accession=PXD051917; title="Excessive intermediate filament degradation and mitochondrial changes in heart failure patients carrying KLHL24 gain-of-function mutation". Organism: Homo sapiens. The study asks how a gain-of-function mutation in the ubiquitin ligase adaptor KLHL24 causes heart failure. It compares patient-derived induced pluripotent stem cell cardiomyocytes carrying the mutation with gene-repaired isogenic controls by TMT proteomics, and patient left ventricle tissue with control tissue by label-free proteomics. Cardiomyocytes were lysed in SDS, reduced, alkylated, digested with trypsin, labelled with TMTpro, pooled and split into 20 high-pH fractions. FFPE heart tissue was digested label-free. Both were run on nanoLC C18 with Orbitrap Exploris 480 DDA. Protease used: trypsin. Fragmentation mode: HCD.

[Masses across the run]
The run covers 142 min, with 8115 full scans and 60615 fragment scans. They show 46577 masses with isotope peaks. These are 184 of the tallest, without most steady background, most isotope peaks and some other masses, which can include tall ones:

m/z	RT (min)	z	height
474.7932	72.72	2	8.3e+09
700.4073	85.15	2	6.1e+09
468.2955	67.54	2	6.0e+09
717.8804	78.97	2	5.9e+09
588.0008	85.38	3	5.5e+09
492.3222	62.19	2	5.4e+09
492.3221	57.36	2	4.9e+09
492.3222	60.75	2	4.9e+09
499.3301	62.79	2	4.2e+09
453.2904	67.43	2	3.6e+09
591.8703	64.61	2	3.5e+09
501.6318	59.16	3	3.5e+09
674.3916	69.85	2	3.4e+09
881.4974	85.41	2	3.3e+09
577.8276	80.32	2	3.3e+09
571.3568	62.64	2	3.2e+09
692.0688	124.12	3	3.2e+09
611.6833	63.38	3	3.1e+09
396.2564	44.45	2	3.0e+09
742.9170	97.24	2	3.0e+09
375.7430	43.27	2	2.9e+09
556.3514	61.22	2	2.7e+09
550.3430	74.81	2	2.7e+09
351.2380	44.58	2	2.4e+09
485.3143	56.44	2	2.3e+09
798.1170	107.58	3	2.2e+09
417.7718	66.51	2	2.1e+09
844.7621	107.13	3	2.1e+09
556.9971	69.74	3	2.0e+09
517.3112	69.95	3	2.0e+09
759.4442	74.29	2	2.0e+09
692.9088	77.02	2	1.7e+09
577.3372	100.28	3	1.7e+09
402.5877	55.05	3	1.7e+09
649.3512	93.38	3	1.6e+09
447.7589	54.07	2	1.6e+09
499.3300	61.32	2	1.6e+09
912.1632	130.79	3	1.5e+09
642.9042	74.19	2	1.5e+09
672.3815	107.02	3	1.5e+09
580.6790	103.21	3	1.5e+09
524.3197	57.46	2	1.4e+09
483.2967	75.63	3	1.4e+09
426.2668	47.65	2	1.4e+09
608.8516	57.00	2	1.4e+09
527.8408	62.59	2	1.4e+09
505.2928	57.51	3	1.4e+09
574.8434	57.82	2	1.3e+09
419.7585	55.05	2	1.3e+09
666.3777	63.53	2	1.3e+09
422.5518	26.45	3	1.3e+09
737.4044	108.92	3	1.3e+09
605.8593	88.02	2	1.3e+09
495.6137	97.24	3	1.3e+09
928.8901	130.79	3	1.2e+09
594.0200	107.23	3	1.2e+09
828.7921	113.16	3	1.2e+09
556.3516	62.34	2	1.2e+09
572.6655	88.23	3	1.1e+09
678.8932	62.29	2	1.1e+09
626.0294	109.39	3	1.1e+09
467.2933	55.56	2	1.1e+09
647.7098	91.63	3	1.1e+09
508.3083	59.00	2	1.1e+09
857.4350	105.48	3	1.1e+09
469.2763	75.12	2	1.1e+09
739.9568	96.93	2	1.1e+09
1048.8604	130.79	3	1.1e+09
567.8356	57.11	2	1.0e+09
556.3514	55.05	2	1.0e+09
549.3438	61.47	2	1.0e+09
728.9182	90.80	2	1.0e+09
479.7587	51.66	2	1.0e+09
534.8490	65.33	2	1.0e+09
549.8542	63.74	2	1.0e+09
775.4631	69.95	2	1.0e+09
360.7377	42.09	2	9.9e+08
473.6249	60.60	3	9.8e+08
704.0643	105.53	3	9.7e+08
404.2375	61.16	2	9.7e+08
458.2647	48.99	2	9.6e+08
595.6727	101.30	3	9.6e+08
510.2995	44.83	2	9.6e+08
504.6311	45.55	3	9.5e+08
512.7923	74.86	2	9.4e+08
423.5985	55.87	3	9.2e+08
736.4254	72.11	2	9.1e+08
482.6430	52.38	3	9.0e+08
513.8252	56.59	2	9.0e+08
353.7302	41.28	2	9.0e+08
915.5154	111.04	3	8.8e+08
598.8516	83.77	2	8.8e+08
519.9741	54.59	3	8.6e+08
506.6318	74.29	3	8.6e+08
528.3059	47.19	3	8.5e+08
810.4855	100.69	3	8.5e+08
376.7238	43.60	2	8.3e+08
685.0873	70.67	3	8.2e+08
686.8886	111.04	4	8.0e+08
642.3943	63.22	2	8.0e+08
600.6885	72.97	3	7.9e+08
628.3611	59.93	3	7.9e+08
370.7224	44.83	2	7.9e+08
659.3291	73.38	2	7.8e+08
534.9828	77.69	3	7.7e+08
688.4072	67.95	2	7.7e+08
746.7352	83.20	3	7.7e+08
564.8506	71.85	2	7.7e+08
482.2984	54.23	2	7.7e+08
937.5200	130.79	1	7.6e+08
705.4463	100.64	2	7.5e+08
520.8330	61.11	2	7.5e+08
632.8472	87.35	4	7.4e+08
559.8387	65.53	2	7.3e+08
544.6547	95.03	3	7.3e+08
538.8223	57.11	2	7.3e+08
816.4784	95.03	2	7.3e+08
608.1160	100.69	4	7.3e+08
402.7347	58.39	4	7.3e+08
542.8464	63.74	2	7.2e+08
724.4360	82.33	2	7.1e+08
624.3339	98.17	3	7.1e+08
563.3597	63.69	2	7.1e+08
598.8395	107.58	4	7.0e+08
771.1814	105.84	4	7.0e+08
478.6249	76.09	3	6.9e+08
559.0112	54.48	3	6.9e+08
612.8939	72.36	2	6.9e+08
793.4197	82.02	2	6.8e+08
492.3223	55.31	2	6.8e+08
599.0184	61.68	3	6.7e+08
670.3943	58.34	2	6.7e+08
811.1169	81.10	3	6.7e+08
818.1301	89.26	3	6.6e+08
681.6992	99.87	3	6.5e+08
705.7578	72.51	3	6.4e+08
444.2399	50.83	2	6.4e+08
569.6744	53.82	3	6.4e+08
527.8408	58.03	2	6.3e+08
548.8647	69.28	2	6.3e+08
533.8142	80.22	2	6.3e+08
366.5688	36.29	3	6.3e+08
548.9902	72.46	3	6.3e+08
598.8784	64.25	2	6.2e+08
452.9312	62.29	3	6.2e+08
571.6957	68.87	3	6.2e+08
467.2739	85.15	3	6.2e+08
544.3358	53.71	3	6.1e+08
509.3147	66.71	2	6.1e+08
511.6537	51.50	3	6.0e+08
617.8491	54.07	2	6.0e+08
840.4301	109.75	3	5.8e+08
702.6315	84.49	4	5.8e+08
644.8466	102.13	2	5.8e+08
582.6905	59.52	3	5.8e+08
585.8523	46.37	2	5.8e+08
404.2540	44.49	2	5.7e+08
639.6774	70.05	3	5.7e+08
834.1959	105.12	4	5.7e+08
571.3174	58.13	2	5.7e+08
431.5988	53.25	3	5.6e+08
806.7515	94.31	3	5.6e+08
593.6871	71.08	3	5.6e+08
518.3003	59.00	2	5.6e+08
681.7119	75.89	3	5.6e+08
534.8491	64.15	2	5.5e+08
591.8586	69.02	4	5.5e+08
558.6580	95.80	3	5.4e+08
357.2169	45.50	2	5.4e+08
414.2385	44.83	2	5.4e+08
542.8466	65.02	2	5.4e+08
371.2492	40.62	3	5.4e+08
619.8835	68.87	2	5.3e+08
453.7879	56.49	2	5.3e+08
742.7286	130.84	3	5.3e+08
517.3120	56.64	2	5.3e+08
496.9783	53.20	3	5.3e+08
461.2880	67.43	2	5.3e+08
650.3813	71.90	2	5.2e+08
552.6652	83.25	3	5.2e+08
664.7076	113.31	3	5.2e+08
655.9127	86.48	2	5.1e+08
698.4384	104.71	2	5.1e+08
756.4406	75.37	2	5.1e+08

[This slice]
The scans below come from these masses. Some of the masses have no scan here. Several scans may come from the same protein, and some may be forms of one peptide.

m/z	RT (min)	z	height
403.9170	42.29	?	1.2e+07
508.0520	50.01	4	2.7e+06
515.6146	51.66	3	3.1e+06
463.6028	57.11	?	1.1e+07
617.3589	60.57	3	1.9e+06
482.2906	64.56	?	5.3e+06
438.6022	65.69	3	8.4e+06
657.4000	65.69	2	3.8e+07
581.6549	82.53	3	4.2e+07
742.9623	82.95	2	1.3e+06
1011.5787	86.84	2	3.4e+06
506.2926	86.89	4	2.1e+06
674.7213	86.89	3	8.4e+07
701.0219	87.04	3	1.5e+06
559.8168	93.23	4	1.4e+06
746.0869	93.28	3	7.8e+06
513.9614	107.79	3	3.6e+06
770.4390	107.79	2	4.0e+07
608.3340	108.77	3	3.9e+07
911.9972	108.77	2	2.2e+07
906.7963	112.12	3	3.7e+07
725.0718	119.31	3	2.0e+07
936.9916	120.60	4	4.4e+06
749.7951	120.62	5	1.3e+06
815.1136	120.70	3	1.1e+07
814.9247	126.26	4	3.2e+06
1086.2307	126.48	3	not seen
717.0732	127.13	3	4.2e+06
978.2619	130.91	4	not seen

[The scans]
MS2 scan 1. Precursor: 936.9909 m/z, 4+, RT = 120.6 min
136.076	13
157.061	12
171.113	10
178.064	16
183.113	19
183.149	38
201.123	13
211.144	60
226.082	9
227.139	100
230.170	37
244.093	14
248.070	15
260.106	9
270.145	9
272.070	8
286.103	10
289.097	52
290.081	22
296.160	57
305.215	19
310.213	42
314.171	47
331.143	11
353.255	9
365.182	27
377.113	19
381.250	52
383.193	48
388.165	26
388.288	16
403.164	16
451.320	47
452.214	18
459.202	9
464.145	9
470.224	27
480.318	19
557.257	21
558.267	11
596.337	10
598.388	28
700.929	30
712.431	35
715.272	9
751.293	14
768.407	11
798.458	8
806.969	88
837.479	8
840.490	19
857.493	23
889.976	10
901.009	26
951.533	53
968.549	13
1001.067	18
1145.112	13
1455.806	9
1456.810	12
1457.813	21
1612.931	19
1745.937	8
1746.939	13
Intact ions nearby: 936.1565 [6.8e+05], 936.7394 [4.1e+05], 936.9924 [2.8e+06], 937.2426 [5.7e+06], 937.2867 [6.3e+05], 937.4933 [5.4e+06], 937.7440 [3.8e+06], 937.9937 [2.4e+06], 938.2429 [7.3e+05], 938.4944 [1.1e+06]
Identified fragments: 451.320 is y1, 598.388 is y2, 712.431 is y3, 840.490 is y4, 968.549 is y5, 700.929 is y6^2+, 1612.931 is y8, 806.969 is y8^2+, 857.493 is y9^2+, 901.009 is y10^2+, 951.533 is y11^2+, 1001.067 is y12^2+, 1145.112 is y14^2+, 227.139 is b2, 314.171 is b3, 798.458 is y8-17^2+, 296.160 is b3-18, 383.193 is b4-18, 470.224 is b5-18, 557.257 is b6-18, 171.113 is internal VA, 183.113 is internal IS-18, 183.149 is internal LP-28, 201.123 is internal IS, 211.144 is internal LP, 248.070 is internal SC[Carbamidomethyl], 260.106 is internal VC[Carbamidomethyl], 272.070 is internal C[Carbamidomethyl]E-18, 289.097 is internal C[Carbamidomethyl]Q, 290.081 is internal C[Carbamidomethyl]E, 310.213 is internal PLV, 331.143 is internal AVC[Carbamidomethyl], 377.113 is internal SC[Carbamidomethyl]E, 381.250 is internal PLVA, 388.165 is internal VC[Carbamidomethyl]Q, 403.164 is internal C[Carbamidomethyl]EL, 459.202 is internal AVC[Carbamidomethyl]Q, 464.145 is internal SSC[Carbamidomethyl]E, 480.318 is internal PLVAV, 305.215 is tag ion
Top hit: [Acetyl]-AISSSSC[Carbamidomethyl]ELPLVAVC[Carbamidomethyl]QVTSTPDK[TMTpro]QQNFK[TMTpro], 0.99

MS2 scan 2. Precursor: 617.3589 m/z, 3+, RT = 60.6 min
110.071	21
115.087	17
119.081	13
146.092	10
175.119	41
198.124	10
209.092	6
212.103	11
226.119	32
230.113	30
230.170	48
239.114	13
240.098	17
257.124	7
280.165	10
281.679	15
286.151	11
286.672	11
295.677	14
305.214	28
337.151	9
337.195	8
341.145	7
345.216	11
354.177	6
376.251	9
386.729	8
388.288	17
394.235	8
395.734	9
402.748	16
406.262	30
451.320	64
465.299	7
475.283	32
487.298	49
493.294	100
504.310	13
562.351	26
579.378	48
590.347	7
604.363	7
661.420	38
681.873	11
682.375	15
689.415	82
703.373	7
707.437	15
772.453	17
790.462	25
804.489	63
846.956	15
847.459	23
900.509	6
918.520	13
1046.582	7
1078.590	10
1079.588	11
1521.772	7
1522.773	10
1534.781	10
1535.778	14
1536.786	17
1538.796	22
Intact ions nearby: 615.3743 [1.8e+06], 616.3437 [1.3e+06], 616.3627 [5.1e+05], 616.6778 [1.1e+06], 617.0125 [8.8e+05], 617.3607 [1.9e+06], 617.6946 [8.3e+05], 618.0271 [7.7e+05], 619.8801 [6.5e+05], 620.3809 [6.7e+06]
Identified fragments: 451.320 is y1, 579.378 is y2, 707.437 is y3, 804.489 is y4, 402.748 is y4^2+, 406.262 is b1, 493.294 is b2, 590.347 is b3, 689.415 is b4, 790.462 is b5, 918.520 is b6, 1046.582 is b7, 281.679 is y2-17^2+, 394.235 is y4-17^2+, 475.283 is b2-18, 772.453 is b5-18, 900.509 is b6-18, 465.299 is a2, 562.351 is a3, 661.420 is a4, 198.124 is internal QP-28, 212.103 is internal TQ-18, 226.119 is internal QP, 230.113 is internal TQ, 257.124 is internal QQ, 354.177 is internal QQP, 305.214 is tag ion
Top hit: [TMTpro]-TSPVTQQPQQK[TMTpro], 0.99

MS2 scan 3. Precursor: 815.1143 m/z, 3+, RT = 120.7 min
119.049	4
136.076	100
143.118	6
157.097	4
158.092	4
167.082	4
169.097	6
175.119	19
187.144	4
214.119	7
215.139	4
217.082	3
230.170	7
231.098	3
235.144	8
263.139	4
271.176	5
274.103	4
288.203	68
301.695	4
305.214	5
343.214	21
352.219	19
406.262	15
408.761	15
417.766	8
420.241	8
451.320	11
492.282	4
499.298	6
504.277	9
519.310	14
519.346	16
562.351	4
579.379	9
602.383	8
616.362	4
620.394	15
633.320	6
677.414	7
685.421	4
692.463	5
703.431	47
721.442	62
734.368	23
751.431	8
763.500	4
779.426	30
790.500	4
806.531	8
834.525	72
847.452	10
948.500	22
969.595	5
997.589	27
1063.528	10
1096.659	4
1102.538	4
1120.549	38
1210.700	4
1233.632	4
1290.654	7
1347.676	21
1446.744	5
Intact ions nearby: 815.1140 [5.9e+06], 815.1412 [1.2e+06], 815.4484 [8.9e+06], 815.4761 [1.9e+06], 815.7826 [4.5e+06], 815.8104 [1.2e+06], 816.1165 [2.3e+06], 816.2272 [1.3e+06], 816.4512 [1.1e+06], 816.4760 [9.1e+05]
Identified fragments: 175.119 is y1, 288.203 is y2, 504.277 is y4, 633.320 is y5, 734.368 is y6, 847.452 is y7, 948.500 is y8, 1063.528 is y9, 1120.549 is y10, 1233.632 is y11, 1290.654 is y12, 1347.676 is y13, 1446.744 is y14, 406.262 is b1, 519.346 is b2, 620.394 is b3, 721.442 is b4, 834.525 is b5, 997.589 is b6, 1096.659 is b7, 1210.700 is b9, 158.092 is y1-17, 271.176 is y2-17, 1102.538 is y10-18, 602.383 is b3-18, 703.431 is b4-18, 806.531 is a5, 969.595 is a6, 157.097 is internal VG, 187.144 is internal IT-28, 214.119 is internal VGG, 215.139 is internal IT, 217.082 is internal DT, 231.098 is internal TE, 235.144 is internal YV-28, 263.139 is internal YV, 274.103 is internal GDT, 136.076 is imm(Y), 305.214 is tag ion
Top hit: [TMTpro]-TITTLYVGGLGDTITETDLR, 0.99
Probably co-isolated: [TMTpro]-DVPYPPPLSPAIEAIQK[TMTpro], charge 3, m/z 815.14; its peaks: 451.320 is y1, 519.310 is b2, 579.379 is y2, 616.362 is b3, 692.463 is y3, 763.500 is y4, 779.426 is b4

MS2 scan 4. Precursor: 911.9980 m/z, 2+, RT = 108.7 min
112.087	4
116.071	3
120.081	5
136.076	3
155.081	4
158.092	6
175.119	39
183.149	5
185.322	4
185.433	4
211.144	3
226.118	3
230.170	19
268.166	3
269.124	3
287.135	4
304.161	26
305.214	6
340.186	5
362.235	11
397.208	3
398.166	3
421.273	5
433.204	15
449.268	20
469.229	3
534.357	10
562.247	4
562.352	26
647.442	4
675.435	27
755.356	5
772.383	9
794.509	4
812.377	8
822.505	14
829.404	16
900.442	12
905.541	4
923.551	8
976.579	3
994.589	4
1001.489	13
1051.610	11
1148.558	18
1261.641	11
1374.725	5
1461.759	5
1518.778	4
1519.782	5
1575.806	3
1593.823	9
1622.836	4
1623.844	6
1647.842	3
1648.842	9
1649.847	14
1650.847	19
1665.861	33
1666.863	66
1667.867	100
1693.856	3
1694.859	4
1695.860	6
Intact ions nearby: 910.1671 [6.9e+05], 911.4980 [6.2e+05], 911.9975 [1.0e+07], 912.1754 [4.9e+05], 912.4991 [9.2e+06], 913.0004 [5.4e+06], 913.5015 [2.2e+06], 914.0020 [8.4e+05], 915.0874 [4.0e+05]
Identified fragments: 175.119 is y1, 304.161 is y2, 433.204 is y3, 562.247 is y4, 772.383 is y6, 829.404 is y7, 900.442 is y8, 1001.489 is y9, 1148.558 is y10, 1261.641 is y11, 1374.725 is y12, 1461.759 is y13, 362.235 is b1, 449.268 is b2, 562.352 is b3, 675.435 is b4, 822.505 is b5, 923.551 is b6, 994.589 is b7, 1051.610 is b8, 158.092 is y1-17, 287.135 is y2-17, 755.356 is y6-17, 812.377 is y7-17, 905.541 is b6-18, 976.579 is b7-18, 421.273 is a2, 534.357 is a3, 647.442 is a4, 794.509 is a5, 155.081 is internal GP, 183.149 is internal PL-28, 211.144 is internal PL, 226.118 is internal AGP, 268.166 is internal GPL, 340.186 is internal PLE, 397.208 is internal GPLE, 469.229 is internal PLEE, 112.087 is imm(R-17), 120.081 is imm(F), 305.214 is tag ion
Top hit: [TMTpro]-GSLLFTAGPLEEER, 0.99

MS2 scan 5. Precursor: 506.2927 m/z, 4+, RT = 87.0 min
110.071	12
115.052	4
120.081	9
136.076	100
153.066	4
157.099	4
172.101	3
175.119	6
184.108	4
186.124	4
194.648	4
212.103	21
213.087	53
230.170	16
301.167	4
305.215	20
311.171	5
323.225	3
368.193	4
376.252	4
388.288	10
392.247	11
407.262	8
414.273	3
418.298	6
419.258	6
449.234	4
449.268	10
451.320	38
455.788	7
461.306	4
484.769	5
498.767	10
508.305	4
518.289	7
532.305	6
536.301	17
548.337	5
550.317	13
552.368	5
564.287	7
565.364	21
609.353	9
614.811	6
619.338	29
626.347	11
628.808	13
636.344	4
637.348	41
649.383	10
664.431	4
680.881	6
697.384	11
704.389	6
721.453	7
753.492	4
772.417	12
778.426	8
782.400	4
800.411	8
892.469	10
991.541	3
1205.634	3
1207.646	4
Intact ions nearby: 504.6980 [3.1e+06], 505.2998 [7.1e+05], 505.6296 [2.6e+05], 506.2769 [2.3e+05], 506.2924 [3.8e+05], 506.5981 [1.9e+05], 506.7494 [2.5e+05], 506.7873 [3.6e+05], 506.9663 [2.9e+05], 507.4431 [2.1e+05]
Identified fragments: 451.320 is y1, 565.364 is y2, 664.431 is y3, 721.453 is y4, 392.247 is b1, 449.268 is b2, 536.301 is b3, 649.383 is b4, 778.426 is b5, 892.469 is b6, 991.541 is b7, 548.337 is y2-17, 518.289 is b3-18, 508.305 is a3, 311.171 is internal NVP, 368.193 is internal PNVG, 305.215 is tag ion
Top hit: [TMTpro]-SGSLENVPNVGVNK[TMTpro], 0.99

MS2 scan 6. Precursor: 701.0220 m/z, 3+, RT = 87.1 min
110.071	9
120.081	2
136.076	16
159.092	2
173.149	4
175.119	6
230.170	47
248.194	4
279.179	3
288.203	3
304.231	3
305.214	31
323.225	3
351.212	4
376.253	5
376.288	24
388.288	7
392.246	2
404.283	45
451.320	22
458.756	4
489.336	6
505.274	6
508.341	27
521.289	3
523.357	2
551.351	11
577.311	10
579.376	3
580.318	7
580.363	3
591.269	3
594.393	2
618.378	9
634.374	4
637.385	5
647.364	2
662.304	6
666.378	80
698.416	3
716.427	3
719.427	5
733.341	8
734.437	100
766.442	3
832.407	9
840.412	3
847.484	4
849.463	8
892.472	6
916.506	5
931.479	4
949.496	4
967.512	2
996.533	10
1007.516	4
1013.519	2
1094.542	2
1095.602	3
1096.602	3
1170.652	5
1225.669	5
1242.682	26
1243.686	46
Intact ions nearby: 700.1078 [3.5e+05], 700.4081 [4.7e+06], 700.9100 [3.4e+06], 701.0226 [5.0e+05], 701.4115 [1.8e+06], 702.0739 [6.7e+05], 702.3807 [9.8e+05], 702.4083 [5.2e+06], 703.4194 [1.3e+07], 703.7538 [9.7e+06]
Identified fragments: 175.119 is y1, 591.269 is y5, 662.304 is y6, 733.341 is y7, 832.407 is y8, 931.479 is y9, 1094.542 is y10, 376.253 is b1, 489.336 is b2, 618.378 is b3, 719.427 is b4, 847.484 is b5, 1007.516 is b6, 136.076 is imm(Y), 305.214 is tag ion
Top hit: [TMTpro]-AIETQC[Carbamidomethyl]YVVAAAQC[Carbamidomethyl]GR, 0.90
Probably co-isolated: [TMTpro]-VFDPEGK[TMTpro], charge 2, m/z 700.41; its peaks: 451.320 is y1, 508.341 is y2, 551.351 is b2, 637.385 is y3, 666.378 is b3, 734.437 is y4, 849.463 is y5, 892.472 is b5, 949.496 is b6, 996.533 is y6

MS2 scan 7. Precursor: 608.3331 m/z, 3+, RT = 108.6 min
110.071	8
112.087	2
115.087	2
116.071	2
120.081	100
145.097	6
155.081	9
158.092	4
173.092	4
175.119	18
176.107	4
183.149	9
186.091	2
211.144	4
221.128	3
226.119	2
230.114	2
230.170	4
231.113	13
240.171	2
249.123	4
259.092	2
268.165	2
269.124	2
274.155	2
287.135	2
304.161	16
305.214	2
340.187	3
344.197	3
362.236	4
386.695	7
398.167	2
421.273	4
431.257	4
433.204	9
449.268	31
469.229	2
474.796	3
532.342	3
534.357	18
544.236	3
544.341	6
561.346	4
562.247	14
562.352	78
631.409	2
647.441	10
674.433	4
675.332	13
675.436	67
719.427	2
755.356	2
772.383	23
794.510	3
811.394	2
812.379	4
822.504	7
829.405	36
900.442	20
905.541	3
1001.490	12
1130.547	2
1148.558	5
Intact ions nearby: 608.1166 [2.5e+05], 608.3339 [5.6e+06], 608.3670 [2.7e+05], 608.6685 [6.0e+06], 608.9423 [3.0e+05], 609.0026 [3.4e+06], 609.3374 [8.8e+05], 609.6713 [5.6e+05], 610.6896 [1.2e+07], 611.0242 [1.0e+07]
The same neutral mass as scan 4, at another charge and at about the same time. Shared peaks include scan 4's y2, y3, y4, y6, y7, y8, y9 and y10.
Identified fragments: 175.119 is y1, 304.161 is y2, 433.204 is y3, 562.247 is y4, 675.332 is y5, 772.383 is y6, 386.695 is y6^2+, 829.405 is y7, 900.442 is y8, 1001.490 is y9, 1148.558 is y10, 362.236 is b1, 449.268 is b2, 562.352 is b3, 675.436 is b4, 822.504 is b5, 158.092 is y1-17, 287.135 is y2-17, 544.236 is y4-18, 755.356 is y6-17, 811.394 is y7-18, 812.379 is y7-17, 1130.547 is y10-18, 431.257 is b2-18, 544.341 is b3-18, 905.541 is b6-18, 421.273 is a2, 534.357 is a3, 647.441 is a4, 794.510 is a5, 145.097 is internal TA-28, 155.081 is internal GP, 173.092 is internal TA, 183.149 is internal PL-28, 211.144 is internal PL, 221.128 is internal FT-28, 226.119 is internal AGP, 230.114 is internal TAG, 231.113 is internal FT-18, 249.123 is internal FT, 259.092 is internal EE, 268.165 is internal GPL, 340.187 is internal PLE, 469.229 is internal PLEE, 112.087 is imm(R-17), 120.081 is imm(F), 305.214 is tag ion
Top hit: [TMTpro]-GSLLFTAGPLEEER, 0.99

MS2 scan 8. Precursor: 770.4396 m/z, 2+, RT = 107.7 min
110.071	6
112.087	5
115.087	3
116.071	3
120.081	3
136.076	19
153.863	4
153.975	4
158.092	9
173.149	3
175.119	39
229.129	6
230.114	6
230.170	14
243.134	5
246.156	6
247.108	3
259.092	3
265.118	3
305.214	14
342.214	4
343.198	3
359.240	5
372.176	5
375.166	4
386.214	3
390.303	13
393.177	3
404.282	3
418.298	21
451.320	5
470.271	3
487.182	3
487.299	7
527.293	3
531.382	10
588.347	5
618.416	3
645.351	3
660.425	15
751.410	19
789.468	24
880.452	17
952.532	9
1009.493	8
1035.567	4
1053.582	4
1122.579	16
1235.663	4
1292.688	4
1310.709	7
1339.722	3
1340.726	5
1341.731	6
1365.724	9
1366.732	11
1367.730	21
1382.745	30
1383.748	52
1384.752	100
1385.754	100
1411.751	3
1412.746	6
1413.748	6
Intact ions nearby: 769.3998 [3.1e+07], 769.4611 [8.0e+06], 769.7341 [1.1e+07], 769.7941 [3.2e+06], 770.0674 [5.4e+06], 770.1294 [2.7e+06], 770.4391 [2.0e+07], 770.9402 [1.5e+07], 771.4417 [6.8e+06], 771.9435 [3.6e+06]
Identified fragments: 175.119 is y1, 246.156 is y2, 359.240 is y3, 487.299 is y4, 588.347 is y5, 751.410 is y6, 880.452 is y7, 1009.493 is y8, 1122.579 is y9, 418.298 is b1, 531.382 is b2, 660.425 is b3, 789.468 is b4, 952.532 is b5, 1053.582 is b6, 158.092 is y1-17, 229.129 is y2-17, 342.214 is y3-17, 470.271 is y4-17, 1035.567 is b6-18, 390.303 is a1, 343.198 is internal TQL, 372.176 is internal LEE, 375.166 is internal YTQ-18, 393.177 is internal YTQ, 112.087 is imm(R-17), 136.076 is imm(Y), 305.214 is tag ion
Top hit: [TMTpro]-LLEEYTQLAR, 0.99

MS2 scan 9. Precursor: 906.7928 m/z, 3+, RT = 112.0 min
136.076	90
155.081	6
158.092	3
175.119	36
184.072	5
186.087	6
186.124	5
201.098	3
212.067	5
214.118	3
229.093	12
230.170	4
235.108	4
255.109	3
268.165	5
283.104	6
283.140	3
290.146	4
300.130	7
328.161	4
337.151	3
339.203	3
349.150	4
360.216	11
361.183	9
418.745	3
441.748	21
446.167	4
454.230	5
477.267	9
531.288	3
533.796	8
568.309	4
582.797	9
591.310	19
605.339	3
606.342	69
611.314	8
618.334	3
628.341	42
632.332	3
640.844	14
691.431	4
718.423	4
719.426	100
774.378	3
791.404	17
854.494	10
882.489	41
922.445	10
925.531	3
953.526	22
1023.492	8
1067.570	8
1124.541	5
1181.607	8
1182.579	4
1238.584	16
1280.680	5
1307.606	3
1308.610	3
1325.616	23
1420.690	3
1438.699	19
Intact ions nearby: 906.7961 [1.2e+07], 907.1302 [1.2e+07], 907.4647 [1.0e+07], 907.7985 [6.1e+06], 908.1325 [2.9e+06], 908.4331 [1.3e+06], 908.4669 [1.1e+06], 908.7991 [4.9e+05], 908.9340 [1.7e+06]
Identified fragments: 175.119 is y1, 186.124 is y3^2+, 1280.680 is y11, 640.844 is y11^2+, 606.342 is b3, 1181.607 is b8, 591.310 is b8^2+, 1438.699 is b10, 158.092 is y1-17, 925.531 is y8-18, 632.332 is y11-17^2+, 1420.690 is b10-18, 136.076 is imm(Y)
Top hit: [TMTpro]-EATHMLGHQEYSSSPLFQVPR, 0.75

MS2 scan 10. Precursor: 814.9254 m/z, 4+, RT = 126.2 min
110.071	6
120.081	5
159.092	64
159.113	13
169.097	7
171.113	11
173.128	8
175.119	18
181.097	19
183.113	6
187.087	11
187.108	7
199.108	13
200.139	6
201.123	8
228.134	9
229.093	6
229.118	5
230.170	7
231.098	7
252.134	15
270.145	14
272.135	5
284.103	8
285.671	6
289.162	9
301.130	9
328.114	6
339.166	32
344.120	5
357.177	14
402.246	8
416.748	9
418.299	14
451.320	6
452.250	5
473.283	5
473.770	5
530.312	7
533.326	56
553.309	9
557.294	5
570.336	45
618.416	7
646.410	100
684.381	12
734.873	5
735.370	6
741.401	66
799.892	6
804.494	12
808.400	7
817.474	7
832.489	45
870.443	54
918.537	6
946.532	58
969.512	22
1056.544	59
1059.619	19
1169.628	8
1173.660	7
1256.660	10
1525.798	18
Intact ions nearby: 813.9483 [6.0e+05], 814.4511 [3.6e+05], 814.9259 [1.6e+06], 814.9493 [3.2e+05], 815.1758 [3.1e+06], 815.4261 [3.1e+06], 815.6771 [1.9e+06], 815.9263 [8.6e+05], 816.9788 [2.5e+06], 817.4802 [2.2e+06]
Identified fragments: 175.119 is y1, 289.162 is y2, 402.246 is y3, 473.283 is y4, 570.336 is y5, 285.671 is y5^2+, 684.381 is y6, 741.401 is y7, 870.443 is y8, 969.512 is y9, 1056.544 is y10, 1169.628 is y11, 1256.660 is y12, 1525.798 is y15, 418.299 is b1, 533.326 is b2, 646.410 is b3, 832.489 is b4, 946.532 is b5, 1059.619 is b6, 1173.660 is b7, 272.135 is y2-17, 553.309 is y5-17, 618.416 is a3, 804.494 is a4, 918.537 is a5, 159.113 is internal SV-28, 169.097 is internal PA, 171.113 is internal PT-28, 173.128 is internal SI-28, 181.097 is internal PT-18, 183.113 is internal SI-18, 187.108 is internal SV, 199.108 is internal PT, 200.139 is internal NL-28, 201.123 is internal SI, 228.134 is internal NL, 229.093 is internal NN, 229.118 is internal DL, 231.098 is internal TE, 252.134 is internal PTA-18, 270.145 is internal PTA, 301.130 is internal WN, 344.120 is internal NND, 357.177 is internal PTAS, 557.294 is internal PTASIS, 159.092 is imm(W)
Top hit: [TMTpro]-LDLWNLNNDTEVPTASISVEGNPALNR, 0.99

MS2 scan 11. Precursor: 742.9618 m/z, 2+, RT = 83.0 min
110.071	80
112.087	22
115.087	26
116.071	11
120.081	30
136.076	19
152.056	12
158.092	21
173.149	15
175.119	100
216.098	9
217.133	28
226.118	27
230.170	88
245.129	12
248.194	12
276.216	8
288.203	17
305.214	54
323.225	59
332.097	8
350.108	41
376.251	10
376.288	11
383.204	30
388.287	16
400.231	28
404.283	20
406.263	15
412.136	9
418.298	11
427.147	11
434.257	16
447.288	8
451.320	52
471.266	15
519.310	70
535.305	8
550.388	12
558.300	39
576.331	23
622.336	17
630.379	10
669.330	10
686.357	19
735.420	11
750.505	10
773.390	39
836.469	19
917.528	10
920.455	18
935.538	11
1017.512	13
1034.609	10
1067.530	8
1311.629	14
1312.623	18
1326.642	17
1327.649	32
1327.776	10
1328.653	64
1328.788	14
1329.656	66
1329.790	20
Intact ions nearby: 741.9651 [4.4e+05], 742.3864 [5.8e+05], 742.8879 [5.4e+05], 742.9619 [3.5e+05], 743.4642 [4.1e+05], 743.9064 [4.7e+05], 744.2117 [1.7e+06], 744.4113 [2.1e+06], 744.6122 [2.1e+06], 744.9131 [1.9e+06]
Identified fragments: 451.320 is y1, 550.388 is y2, 750.505 is y4, 406.263 is b1, 535.305 is b2, 622.336 is b3, 735.420 is b4, 836.469 is b5, 935.538 is b6, 1034.609 is b7, 917.528 is b6-18, 305.214 is tag ion
Top hit: [TMTpro]-TESITVVK[TMTpro], 0.90

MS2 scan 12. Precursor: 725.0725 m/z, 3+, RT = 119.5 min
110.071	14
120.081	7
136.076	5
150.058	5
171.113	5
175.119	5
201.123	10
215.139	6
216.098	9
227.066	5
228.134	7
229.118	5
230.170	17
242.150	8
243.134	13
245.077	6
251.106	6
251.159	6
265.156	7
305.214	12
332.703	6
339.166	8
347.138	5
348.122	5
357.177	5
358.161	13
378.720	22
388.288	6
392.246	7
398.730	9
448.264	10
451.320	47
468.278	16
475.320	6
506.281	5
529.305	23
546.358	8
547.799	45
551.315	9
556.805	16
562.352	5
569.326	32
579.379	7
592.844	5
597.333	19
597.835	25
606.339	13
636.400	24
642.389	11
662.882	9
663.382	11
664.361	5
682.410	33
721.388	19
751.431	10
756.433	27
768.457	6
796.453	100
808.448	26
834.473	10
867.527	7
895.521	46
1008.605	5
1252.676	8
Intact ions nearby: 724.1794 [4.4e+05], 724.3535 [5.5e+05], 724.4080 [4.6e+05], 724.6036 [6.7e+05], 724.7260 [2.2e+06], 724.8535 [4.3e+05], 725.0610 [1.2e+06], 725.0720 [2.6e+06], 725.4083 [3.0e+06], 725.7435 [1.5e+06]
Identified fragments: 451.320 is y1, 579.379 is y2, 636.400 is y3, 751.431 is y4, 808.448 is y5, 468.278 is b1, 569.326 is b2, 682.410 is b3, 796.453 is b4, 895.521 is b5, 1008.605 is b6, 1252.676 is b8, 562.352 is y2-17, 551.315 is b2-18, 768.457 is a4, 867.527 is a5, 171.113 is internal LG, 201.123 is internal DL-28, 215.139 is internal TL, 227.066 is internal ED-18, 228.134 is internal LN, 229.118 is internal DL, 243.134 is internal LE, 245.077 is internal ED, 358.161 is internal LED, 136.076 is imm(Y), 305.214 is tag ion
Top hit: [TMTpro]-YTLNVLEDLGDGQK[TMTpro], 0.99

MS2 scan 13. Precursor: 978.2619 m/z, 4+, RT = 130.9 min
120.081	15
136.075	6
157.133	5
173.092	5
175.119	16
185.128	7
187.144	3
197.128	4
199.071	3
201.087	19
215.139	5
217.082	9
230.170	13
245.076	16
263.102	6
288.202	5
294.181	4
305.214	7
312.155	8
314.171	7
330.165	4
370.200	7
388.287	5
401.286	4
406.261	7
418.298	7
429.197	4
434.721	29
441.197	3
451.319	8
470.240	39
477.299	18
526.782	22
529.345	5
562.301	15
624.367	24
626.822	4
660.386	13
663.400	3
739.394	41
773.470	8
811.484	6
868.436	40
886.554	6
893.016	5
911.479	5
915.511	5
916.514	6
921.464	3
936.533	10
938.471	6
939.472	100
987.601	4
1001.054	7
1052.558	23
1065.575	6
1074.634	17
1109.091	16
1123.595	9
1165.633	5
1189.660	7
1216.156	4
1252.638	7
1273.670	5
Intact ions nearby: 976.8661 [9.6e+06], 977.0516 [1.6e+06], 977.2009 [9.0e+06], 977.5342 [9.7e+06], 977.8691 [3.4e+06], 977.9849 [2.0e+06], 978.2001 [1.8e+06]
Identified fragments: 175.119 is y1, 288.202 is y2, 401.286 is y3, 529.345 is y4, 660.386 is y5, 773.470 is y6, 886.554 is y7, 987.601 is y8, 1074.634 is y9, 1189.660 is y10, 811.484 is y11^2+, 893.016 is y12^2+, 936.533 is y13^2+, 406.261 is b1, 477.299 is b2, 624.367 is b3, 739.394 is b4, 312.155 is internal LDT-18, 314.171 is internal IAE, 330.165 is internal LDT, 429.197 is internal AELD, 120.081 is imm(F), 136.075 is imm(Y), 305.214 is tag ion
Top hit: [TMTpro]-TAFDDAIAELDTLNEDSYK[TMTpro]DSTLIMQLLR, 0.99

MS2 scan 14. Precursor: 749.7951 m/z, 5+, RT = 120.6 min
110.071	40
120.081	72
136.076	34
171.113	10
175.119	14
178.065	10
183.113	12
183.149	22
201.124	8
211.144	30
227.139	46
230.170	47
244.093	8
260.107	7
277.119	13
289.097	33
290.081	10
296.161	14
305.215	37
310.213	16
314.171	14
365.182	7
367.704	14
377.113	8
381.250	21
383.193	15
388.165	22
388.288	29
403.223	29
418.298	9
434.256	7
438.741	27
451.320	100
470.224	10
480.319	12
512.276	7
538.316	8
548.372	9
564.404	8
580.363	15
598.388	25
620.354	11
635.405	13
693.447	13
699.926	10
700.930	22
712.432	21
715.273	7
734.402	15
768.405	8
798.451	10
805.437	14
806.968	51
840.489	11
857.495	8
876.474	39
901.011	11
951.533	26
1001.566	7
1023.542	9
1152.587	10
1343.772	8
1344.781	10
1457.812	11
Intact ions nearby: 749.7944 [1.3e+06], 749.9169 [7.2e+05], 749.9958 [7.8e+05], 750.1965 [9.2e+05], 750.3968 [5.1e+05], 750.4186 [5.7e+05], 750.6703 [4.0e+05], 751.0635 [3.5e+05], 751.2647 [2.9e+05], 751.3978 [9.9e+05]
The same neutral mass as scan 1, in a different charge state and at about the same time. The peaks in common include scan 1's y2, y3, y4, y6^2+, y8^2+, y9^2+, y10^2+ and y11^2+.
Identified fragments: 451.320 is y1, 598.388 is y2, 712.432 is y3, 840.489 is y4, 700.930 is y6^2+, 806.968 is y8^2+, 538.316 is y8^3+, 857.495 is y9^2+, 901.011 is y10^2+, 951.533 is y11^2+, 227.139 is b2, 314.171 is b3, 798.451 is y8-17^2+, 296.161 is b3-18, 383.193 is b4-18, 470.224 is b5-18, 310.213 is internal PLV, 377.113 is internal SC[Carbamidomethyl]E, 381.250 is internal PLVA, 388.165 is internal VC[Carbamidomethyl]Q, 480.319 is internal PLVAV, 120.081 is imm(F), 305.215 is tag ion
Top hit: [Acetyl]-AISSSSC[Carbamidomethyl]ELPLVAVC[Carbamidomethyl]QVTSTPDK[TMTpro]QQNFK[TMTpro], 0.90

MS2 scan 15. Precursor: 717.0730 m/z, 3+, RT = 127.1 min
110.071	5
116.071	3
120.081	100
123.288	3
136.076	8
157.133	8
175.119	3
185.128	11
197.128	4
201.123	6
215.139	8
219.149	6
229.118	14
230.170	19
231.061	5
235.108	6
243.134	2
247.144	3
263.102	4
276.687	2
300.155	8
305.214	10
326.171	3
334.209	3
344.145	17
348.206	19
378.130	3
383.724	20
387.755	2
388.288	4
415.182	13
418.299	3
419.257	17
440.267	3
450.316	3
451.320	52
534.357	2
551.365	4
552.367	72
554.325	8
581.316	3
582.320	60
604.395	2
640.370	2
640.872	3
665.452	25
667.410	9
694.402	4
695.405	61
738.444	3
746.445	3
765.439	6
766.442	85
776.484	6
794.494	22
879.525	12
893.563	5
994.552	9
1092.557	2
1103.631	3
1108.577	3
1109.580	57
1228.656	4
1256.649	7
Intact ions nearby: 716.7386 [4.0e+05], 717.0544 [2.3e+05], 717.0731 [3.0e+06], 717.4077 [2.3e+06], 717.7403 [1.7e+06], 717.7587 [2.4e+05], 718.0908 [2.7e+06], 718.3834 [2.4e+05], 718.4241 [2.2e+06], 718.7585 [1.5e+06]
Identified fragments: 451.320 is y1, 552.367 is y2, 276.687 is y2^2+, 665.452 is y3, 794.494 is y4, 893.563 is y5, 419.257 is b1, 582.320 is b2, 695.405 is b3, 766.442 is b4, 879.525 is b5, 994.552 is b6, 1109.580 is b7, 1256.649 is b8, 534.357 is y2-18, 776.484 is y4-18, 1092.557 is b7-17, 554.325 is a2, 667.410 is a3, 738.444 is a4, 1228.656 is a8, 157.133 is internal IA-28, 185.128 is internal IA, 197.128 is internal IT-18, 201.123 is internal LD-28, 215.139 is internal IT, 219.149 is internal FV-28, 229.118 is internal LD, 231.061 is internal DD, 235.108 is internal DF-28, 243.134 is internal EI, 247.144 is internal FV, 263.102 is internal DF, 300.155 is internal ALD, 344.145 is internal LDD, 378.130 is internal DDF, 415.182 is internal ALDD, 120.081 is imm(F), 136.076 is imm(Y), 305.214 is tag ion
Top hit: [TMTpro]-NYIALDDFVEITK[TMTpro], 0.99

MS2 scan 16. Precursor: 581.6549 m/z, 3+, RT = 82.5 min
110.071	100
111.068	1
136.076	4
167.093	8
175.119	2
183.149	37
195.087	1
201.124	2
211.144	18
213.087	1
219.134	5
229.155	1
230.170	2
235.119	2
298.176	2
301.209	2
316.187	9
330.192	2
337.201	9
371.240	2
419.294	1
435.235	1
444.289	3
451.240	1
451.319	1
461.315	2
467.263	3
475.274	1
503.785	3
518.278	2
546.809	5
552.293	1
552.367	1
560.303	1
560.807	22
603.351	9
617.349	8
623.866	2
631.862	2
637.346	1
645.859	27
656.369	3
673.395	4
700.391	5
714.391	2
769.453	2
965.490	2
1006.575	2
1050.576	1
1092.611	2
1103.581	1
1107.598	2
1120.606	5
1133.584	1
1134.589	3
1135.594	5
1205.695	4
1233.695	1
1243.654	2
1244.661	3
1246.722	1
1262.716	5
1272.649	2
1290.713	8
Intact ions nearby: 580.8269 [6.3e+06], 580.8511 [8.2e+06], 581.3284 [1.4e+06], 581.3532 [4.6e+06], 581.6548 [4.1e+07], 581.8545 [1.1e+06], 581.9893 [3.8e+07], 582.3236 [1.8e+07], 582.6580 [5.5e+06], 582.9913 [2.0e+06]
Identified fragments: 219.134 is y2, 316.187 is y3, 461.315 is b1, 673.395 is b3, 337.201 is b3^2+, 475.274 is b5^2+, 503.785 is b6^2+, 1120.606 is b7, 560.807 is b7^2+, 1233.695 is b8, 617.349 is b8^2+, 1290.713 is b9, 645.859 is b9^2+, 714.391 is b10^2+, 201.124 is y2-18, 298.176 is y3-18, 435.235 is y4-18, 656.369 is b3-17, 769.453 is b4-17, 1103.581 is b7-17, 552.293 is b7-17^2+, 637.346 is b9-17^2+, 1092.611 is a7, 1205.695 is a8, 1262.716 is a9, 167.093 is internal GH-28, 183.149 is internal PL-28, 195.087 is internal GH, 211.144 is internal PL, 213.087 is internal PD, 235.119 is internal HP, 110.071 is imm(H), 136.076 is imm(Y)
Top hit: [TMTpro]-RPDLYGNLGHPLS, 0.99

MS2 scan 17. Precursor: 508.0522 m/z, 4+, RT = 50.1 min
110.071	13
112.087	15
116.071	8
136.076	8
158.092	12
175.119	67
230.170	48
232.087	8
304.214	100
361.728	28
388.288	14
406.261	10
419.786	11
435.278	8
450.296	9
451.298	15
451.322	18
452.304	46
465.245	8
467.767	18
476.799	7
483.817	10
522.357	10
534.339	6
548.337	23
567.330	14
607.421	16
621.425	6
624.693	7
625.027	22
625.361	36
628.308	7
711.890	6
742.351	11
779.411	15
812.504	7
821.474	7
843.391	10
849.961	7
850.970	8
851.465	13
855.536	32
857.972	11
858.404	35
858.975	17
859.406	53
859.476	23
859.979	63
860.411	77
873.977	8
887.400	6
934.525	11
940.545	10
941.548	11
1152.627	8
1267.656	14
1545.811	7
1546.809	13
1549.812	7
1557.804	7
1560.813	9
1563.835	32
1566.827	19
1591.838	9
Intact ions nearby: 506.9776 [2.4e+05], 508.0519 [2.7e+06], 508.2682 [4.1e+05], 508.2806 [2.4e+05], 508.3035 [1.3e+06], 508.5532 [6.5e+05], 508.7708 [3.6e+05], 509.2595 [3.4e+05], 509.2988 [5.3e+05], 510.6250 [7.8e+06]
Identified fragments: 175.119 is y1, 607.421 is y2, 304.214 is y2^2+, 361.728 is y3^2+, 934.525 is y5, 467.767 is y5^2+, 406.261 is b1, 419.786 is b2^2+, 483.817 is b3^2+, 548.337 is b4^2+, 711.890 is b7^2+, 158.092 is y1-17, 112.087 is imm(R-17)
Top hit: [TMTpro]-TK[TMTpro]QEPDDK[TMTpro]R, 0.99

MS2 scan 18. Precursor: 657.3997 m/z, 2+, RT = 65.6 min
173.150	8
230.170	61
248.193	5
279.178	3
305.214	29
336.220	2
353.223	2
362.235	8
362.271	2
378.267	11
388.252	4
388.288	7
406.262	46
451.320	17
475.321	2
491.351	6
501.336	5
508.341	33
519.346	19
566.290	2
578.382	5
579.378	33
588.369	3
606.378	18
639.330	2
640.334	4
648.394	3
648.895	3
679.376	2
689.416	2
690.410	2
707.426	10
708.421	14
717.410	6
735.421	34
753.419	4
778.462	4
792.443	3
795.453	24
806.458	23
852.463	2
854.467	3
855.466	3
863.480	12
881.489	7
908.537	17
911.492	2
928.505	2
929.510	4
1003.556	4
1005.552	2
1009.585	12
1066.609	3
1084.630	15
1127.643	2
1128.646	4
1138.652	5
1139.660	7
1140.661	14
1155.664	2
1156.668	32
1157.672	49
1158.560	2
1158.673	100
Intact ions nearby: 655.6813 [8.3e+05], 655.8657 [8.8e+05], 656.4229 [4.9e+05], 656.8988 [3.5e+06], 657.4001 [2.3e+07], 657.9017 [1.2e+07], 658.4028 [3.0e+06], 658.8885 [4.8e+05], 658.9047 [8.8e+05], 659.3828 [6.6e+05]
Identified fragments: 451.320 is y1, 508.341 is y2, 579.378 is y3, 708.421 is y4, 795.453 is y5, 908.537 is y6, 406.262 is b1, 519.346 is b2, 606.378 is b3, 735.421 is b4, 806.458 is b5, 863.480 is b6, 690.410 is y4-18, 501.336 is b2-18, 588.369 is b3-18, 717.410 is b4-18, 378.267 is a1, 491.351 is a2, 578.382 is a3, 707.426 is a4, 778.462 is a5, 648.394 is prec-18^2+, 305.214 is tag ion, 648.895 is prec-18^2+ isotope
Top hit: [TMTpro]-TLSEAGK[TMTpro], 0.99

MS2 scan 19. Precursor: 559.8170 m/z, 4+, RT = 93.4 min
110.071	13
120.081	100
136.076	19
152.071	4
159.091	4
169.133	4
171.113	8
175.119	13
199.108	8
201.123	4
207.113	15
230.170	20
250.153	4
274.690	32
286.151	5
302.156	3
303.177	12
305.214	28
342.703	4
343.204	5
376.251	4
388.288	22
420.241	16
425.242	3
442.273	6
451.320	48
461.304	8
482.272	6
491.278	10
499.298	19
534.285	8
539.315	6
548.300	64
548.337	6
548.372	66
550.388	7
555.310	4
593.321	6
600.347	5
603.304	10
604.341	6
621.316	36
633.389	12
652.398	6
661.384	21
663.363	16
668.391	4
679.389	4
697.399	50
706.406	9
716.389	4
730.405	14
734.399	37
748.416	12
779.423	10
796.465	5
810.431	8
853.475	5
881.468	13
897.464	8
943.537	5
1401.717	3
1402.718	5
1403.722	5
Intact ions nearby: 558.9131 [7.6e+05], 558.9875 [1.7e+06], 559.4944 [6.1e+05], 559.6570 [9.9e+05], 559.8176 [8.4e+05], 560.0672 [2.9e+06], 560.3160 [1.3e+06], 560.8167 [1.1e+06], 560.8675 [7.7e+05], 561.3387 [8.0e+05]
Identified fragments: 451.320 is y1, 548.372 is y2, 274.690 is y2^2+, 420.241 is b1, 491.278 is b2, 548.300 is b3, 661.384 is b4, 748.416 is b5, 779.423 is b9^2+, 730.405 is b5-18, 633.389 is a4, 555.310 is prec-18^4+, 171.113 is internal GL, 201.123 is internal LS, 548.337 is internal K[TMTpro]D, 663.363 is internal K[TMTpro]DD, 810.431 is internal FK[TMTpro]DD, 120.081 is imm(F), 305.214 is tag ion
Top hit: [TMTpro]-DAGLSFK[TMTpro]DDMPK[TMTpro], 0.99
Probably co-isolated: [TMTpro]-DNSLFVPTPVQR, charge 3, m/z 559.65; its peaks: 175.119 is y1, 303.177 is y2, 499.298 is y4, 534.285 is b2, 600.347 is y5, 621.316 is b3, 697.399 is y6, 734.399 is b4, 796.465 is y7, 881.468 is b5, 943.537 is y8

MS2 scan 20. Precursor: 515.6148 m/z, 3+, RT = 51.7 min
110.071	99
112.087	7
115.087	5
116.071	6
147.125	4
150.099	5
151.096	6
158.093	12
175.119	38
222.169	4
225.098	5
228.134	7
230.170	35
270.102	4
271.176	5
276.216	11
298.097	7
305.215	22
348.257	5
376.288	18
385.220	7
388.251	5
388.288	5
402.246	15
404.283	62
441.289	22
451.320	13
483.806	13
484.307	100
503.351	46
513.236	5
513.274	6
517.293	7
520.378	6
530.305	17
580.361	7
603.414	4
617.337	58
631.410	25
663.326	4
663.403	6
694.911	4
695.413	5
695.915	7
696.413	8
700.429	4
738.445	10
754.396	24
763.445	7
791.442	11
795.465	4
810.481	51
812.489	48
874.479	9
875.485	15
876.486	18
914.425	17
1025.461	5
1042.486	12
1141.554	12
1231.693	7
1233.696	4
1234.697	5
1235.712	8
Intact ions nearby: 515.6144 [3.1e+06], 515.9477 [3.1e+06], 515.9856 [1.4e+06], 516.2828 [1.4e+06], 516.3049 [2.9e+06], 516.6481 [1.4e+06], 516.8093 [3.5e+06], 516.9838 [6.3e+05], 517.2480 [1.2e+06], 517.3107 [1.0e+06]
Identified fragments: 175.119 is y1, 402.246 is y4, 530.305 is y5, 617.337 is y6, 754.396 is y7, 914.425 is y8, 1042.486 is y9, 1141.554 is y10, 404.283 is b1, 503.351 is b2, 631.410 is b3, 791.442 is b4, 158.093 is y1-17, 271.176 is y2-17, 385.220 is y4-17, 513.274 is y5-17, 1025.461 is y9-17, 513.236 is y9-17^2+, 376.288 is a1, 603.414 is a3, 763.445 is a4, 225.098 is internal HS, 228.134 is internal VQ, 270.102 is internal C[Carbamidomethyl]H-28, 298.097 is internal C[Carbamidomethyl]H, 110.071 is imm(H), 112.087 is imm(R-17), 305.215 is tag ion
Top hit: [TMTpro]-VVQC[Carbamidomethyl]HSQGGLR, 0.99

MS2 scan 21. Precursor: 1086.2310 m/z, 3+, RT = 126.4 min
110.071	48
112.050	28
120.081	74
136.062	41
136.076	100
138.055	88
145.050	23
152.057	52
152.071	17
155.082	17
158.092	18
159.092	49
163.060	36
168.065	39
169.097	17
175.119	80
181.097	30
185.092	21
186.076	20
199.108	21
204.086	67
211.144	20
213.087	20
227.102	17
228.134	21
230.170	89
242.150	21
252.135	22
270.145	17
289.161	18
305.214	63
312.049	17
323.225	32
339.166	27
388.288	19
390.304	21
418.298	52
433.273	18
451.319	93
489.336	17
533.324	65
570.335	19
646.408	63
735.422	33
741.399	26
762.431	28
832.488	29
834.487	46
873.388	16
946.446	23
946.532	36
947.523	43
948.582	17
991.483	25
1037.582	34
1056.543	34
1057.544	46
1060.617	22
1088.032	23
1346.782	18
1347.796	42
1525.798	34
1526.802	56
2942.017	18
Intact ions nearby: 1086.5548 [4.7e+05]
Same neutral mass as scan 10, at another charge and at about the same time. The peaks in common include scan 10's b4, b5, y1, y2, y5, y7, y10 and y15.
Identified fragments: 175.119 is y1, 289.161 is y2, 570.335 is y5, 741.399 is y7, 1056.543 is y10, 1525.798 is y15, 418.298 is b1, 533.324 is b2, 646.408 is b3, 832.488 is b4, 946.532 is b5, 158.092 is y1-17, 390.304 is a1, 252.135 is internal PTA-18, 270.145 is internal PTA, 159.092 is imm(W), 305.214 is tag ion, 1526.802 is y15 isotope
Top hit: [TMTpro]-LDLWNLNNDTEVPTASISVEGNPALNR, 0.90
Probably co-isolated: [TMTpro]-EVTTVLQADSAEYAQPLVGGIVGTLHQR, charge 3, m/z 1086.26; its peaks: 735.422 is b4, 834.487 is b5, 1037.582 is y10, 1346.782 is y13

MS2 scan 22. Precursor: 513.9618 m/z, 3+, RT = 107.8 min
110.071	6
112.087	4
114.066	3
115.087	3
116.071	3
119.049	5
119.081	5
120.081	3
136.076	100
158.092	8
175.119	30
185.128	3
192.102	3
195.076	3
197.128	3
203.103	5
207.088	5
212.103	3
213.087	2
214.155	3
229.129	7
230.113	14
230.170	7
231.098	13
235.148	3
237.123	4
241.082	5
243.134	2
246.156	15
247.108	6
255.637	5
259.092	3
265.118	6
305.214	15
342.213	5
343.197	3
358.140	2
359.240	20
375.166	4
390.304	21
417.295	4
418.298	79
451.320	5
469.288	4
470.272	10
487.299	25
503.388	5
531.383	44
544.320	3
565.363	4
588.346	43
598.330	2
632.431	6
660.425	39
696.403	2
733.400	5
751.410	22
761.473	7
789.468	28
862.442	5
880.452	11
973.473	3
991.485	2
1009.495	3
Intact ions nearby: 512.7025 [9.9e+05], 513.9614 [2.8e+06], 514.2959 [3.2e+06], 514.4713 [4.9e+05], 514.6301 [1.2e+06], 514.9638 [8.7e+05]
Same neutral mass as scan 8, in a different charge state and at about the same time. Shared peaks include that scan's y1, y2, y3, y4, y5, y6, y7 and y8.
Identified fragments: 175.119 is y1, 246.156 is y2, 359.240 is y3, 487.299 is y4, 588.346 is y5, 751.410 is y6, 880.452 is y7, 1009.495 is y8, 418.298 is b1, 531.383 is b2, 660.425 is b3, 789.468 is b4, 158.092 is y1-17, 229.129 is y2-17, 342.213 is y3-17, 469.288 is y4-18, 470.272 is y4-17, 733.400 is y6-18, 862.442 is y7-18, 991.485 is y8-18, 390.304 is a1, 503.388 is a2, 632.431 is a3, 761.473 is a4, 185.128 is internal LA, 212.103 is internal TQ-18, 230.113 is internal TQ, 231.098 is internal EE-28, 237.123 is internal YT-28, 241.082 is internal EE-18, 243.134 is internal LE, 247.108 is internal YT-18, 259.092 is internal EE, 265.118 is internal YT, 343.197 is internal TQL, 112.087 is imm(R-17), 136.076 is imm(Y), 305.214 is tag ion
Top hit: [TMTpro]-LLEEYTQLAR, 0.99

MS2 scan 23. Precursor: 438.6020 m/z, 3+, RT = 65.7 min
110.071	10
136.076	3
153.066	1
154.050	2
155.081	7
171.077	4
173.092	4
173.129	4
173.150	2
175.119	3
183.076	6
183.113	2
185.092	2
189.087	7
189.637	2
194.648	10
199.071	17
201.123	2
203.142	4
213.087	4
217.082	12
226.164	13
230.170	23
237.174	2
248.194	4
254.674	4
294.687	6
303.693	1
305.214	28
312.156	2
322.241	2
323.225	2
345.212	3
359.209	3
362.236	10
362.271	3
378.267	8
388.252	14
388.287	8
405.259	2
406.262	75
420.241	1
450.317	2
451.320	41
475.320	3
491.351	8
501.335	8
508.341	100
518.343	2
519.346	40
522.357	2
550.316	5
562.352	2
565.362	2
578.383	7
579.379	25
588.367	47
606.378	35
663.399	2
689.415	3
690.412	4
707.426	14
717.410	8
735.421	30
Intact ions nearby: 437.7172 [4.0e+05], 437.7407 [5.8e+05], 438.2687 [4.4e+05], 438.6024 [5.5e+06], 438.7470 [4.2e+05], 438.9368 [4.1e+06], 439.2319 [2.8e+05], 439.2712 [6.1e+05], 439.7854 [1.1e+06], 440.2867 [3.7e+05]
Same neutral mass as scan 18, at another charge and at about the same time. The peaks in common include scan 18's b1, b2, b3, b4, y1, y2 and y3.
Identified fragments: 451.320 is y1, 226.164 is y1^2+, 508.341 is y2, 254.674 is y2^2+, 579.379 is y3, 406.262 is b1, 519.346 is b2, 606.378 is b3, 735.421 is b4, 562.352 is y3-17, 690.412 is y4-18, 501.335 is b2-18, 588.367 is b3-18, 717.410 is b4-18, 378.267 is a1, 491.351 is a2, 578.383 is a3, 707.426 is a4, 173.129 is internal LS-28, 183.113 is internal LS-18, 189.087 is internal SE-28, 199.071 is internal SE-18, 201.123 is internal LS, 217.082 is internal SE, 305.214 is tag ion
Top hit: [TMTpro]-TLSEAGK[TMTpro], 0.99

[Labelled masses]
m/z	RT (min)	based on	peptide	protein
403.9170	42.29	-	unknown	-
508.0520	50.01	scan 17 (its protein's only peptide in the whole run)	[TMTpro]-TK[TMTpro]QEPDDK[TMTpro]R	PIK3R4 (rests on one peptide)
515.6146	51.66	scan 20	[TMTpro]-VVQC[Carbamidomethyl]HSQGGLR	EXD2
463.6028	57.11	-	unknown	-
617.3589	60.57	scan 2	[TMTpro]-TSPVTQQPQQK[TMTpro]	EXD2
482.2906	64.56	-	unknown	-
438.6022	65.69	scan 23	[TMTpro]-TLSEAGK[TMTpro]	PLS3
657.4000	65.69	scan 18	[TMTpro]-TLSEAGK[TMTpro]	PLS3
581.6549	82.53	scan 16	[TMTpro]-RPDLYGNLGHPLS	NIT1
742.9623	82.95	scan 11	[TMTpro]-TESITVVK[TMTpro]	TECPR2
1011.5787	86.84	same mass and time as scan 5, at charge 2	[TMTpro]-SGSLENVPNVGVNK[TMTpro]	BLVRA
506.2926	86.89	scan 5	[TMTpro]-SGSLENVPNVGVNK[TMTpro]	BLVRA
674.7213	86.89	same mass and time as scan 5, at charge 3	[TMTpro]-SGSLENVPNVGVNK[TMTpro]	BLVRA
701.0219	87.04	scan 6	[TMTpro]-AIETQC[Carbamidomethyl]YVVAAAQC[Carbamidomethyl]GR	NIT1
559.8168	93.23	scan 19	[TMTpro]-DAGLSFK[TMTpro]DDMPK[TMTpro]	RBM22
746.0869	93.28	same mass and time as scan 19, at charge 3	[TMTpro]-DAGLSFK[TMTpro]DDMPK[TMTpro]	RBM22
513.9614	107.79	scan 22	[TMTpro]-LLEEYTQLAR	NIT1
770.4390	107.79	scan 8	[TMTpro]-LLEEYTQLAR	NIT1
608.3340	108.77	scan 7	[TMTpro]-GSLLFTAGPLEEER	BLVRA
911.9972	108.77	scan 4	[TMTpro]-GSLLFTAGPLEEER	BLVRA
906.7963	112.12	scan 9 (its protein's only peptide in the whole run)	[TMTpro]-EATHMLGHQEYSSSPLFQVPR (uncertain)	KIAA1549, if the peptide is right (rests on one peptide)
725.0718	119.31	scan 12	[TMTpro]-YTLNVLEDLGDGQK[TMTpro]	PLS3
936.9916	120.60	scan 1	[Acetyl]-AISSSSC[Carbamidomethyl]ELPLVAVC[Carbamidomethyl]QVTSTPDK[TMTpro]QQNFK[TMTpro]	NIT1
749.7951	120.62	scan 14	[Acetyl]-AISSSSC[Carbamidomethyl]ELPLVAVC[Carbamidomethyl]QVTSTPDK[TMTpro]QQNFK[TMTpro]	NIT1
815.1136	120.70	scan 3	[TMTpro]-TITTLYVGGLGDTITETDLR	RBM22
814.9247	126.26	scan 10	[TMTpro]-LDLWNLNNDTEVPTASISVEGNPALNR	DYNC1I2
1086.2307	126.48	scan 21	[TMTpro]-LDLWNLNNDTEVPTASISVEGNPALNR	DYNC1I2
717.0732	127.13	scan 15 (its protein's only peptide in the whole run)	[TMTpro]-NYIALDDFVEITK[TMTpro]	WFS1 (rests on one peptide)
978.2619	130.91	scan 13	[TMTpro]-TAFDDAIAELDTLNEDSYK[TMTpro]DSTLIMQLLR	YWHAG

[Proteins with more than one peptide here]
- Scans 1, 6, 8, 14, 16 and 22: 4 peptides of Deaminated glutathione amidase (NIT1, Q86X76). These scans cover residues 38-65, 109-118, 246-261 and 315-327 of its 327 residues.
- Scans 2 and 20: 2 peptides of Exonuclease 3'-5' domain-containing protein 2 (EXD2, Q9NVH0). These scans cover residues 36-46 and 563-573 of its 621 residues.
- Scans 3 and 19: 2 peptides of Pre-mRNA-splicing factor RBM22 (RBM22, Q9NW64). These scans cover residues 98-109 and 230-249 of its 420 residues.
- Scans 4, 5 and 7: 2 peptides of Biliverdin reductase A (BLVRA, P53004). These scans cover residues 148-161 and 235-248 of its 296 residues.
- Scans 12, 18 and 23: 2 peptides of Plastin-3 (PLS3, P13797). These scans cover residues 505-518 and 531-537 of its 630 residues.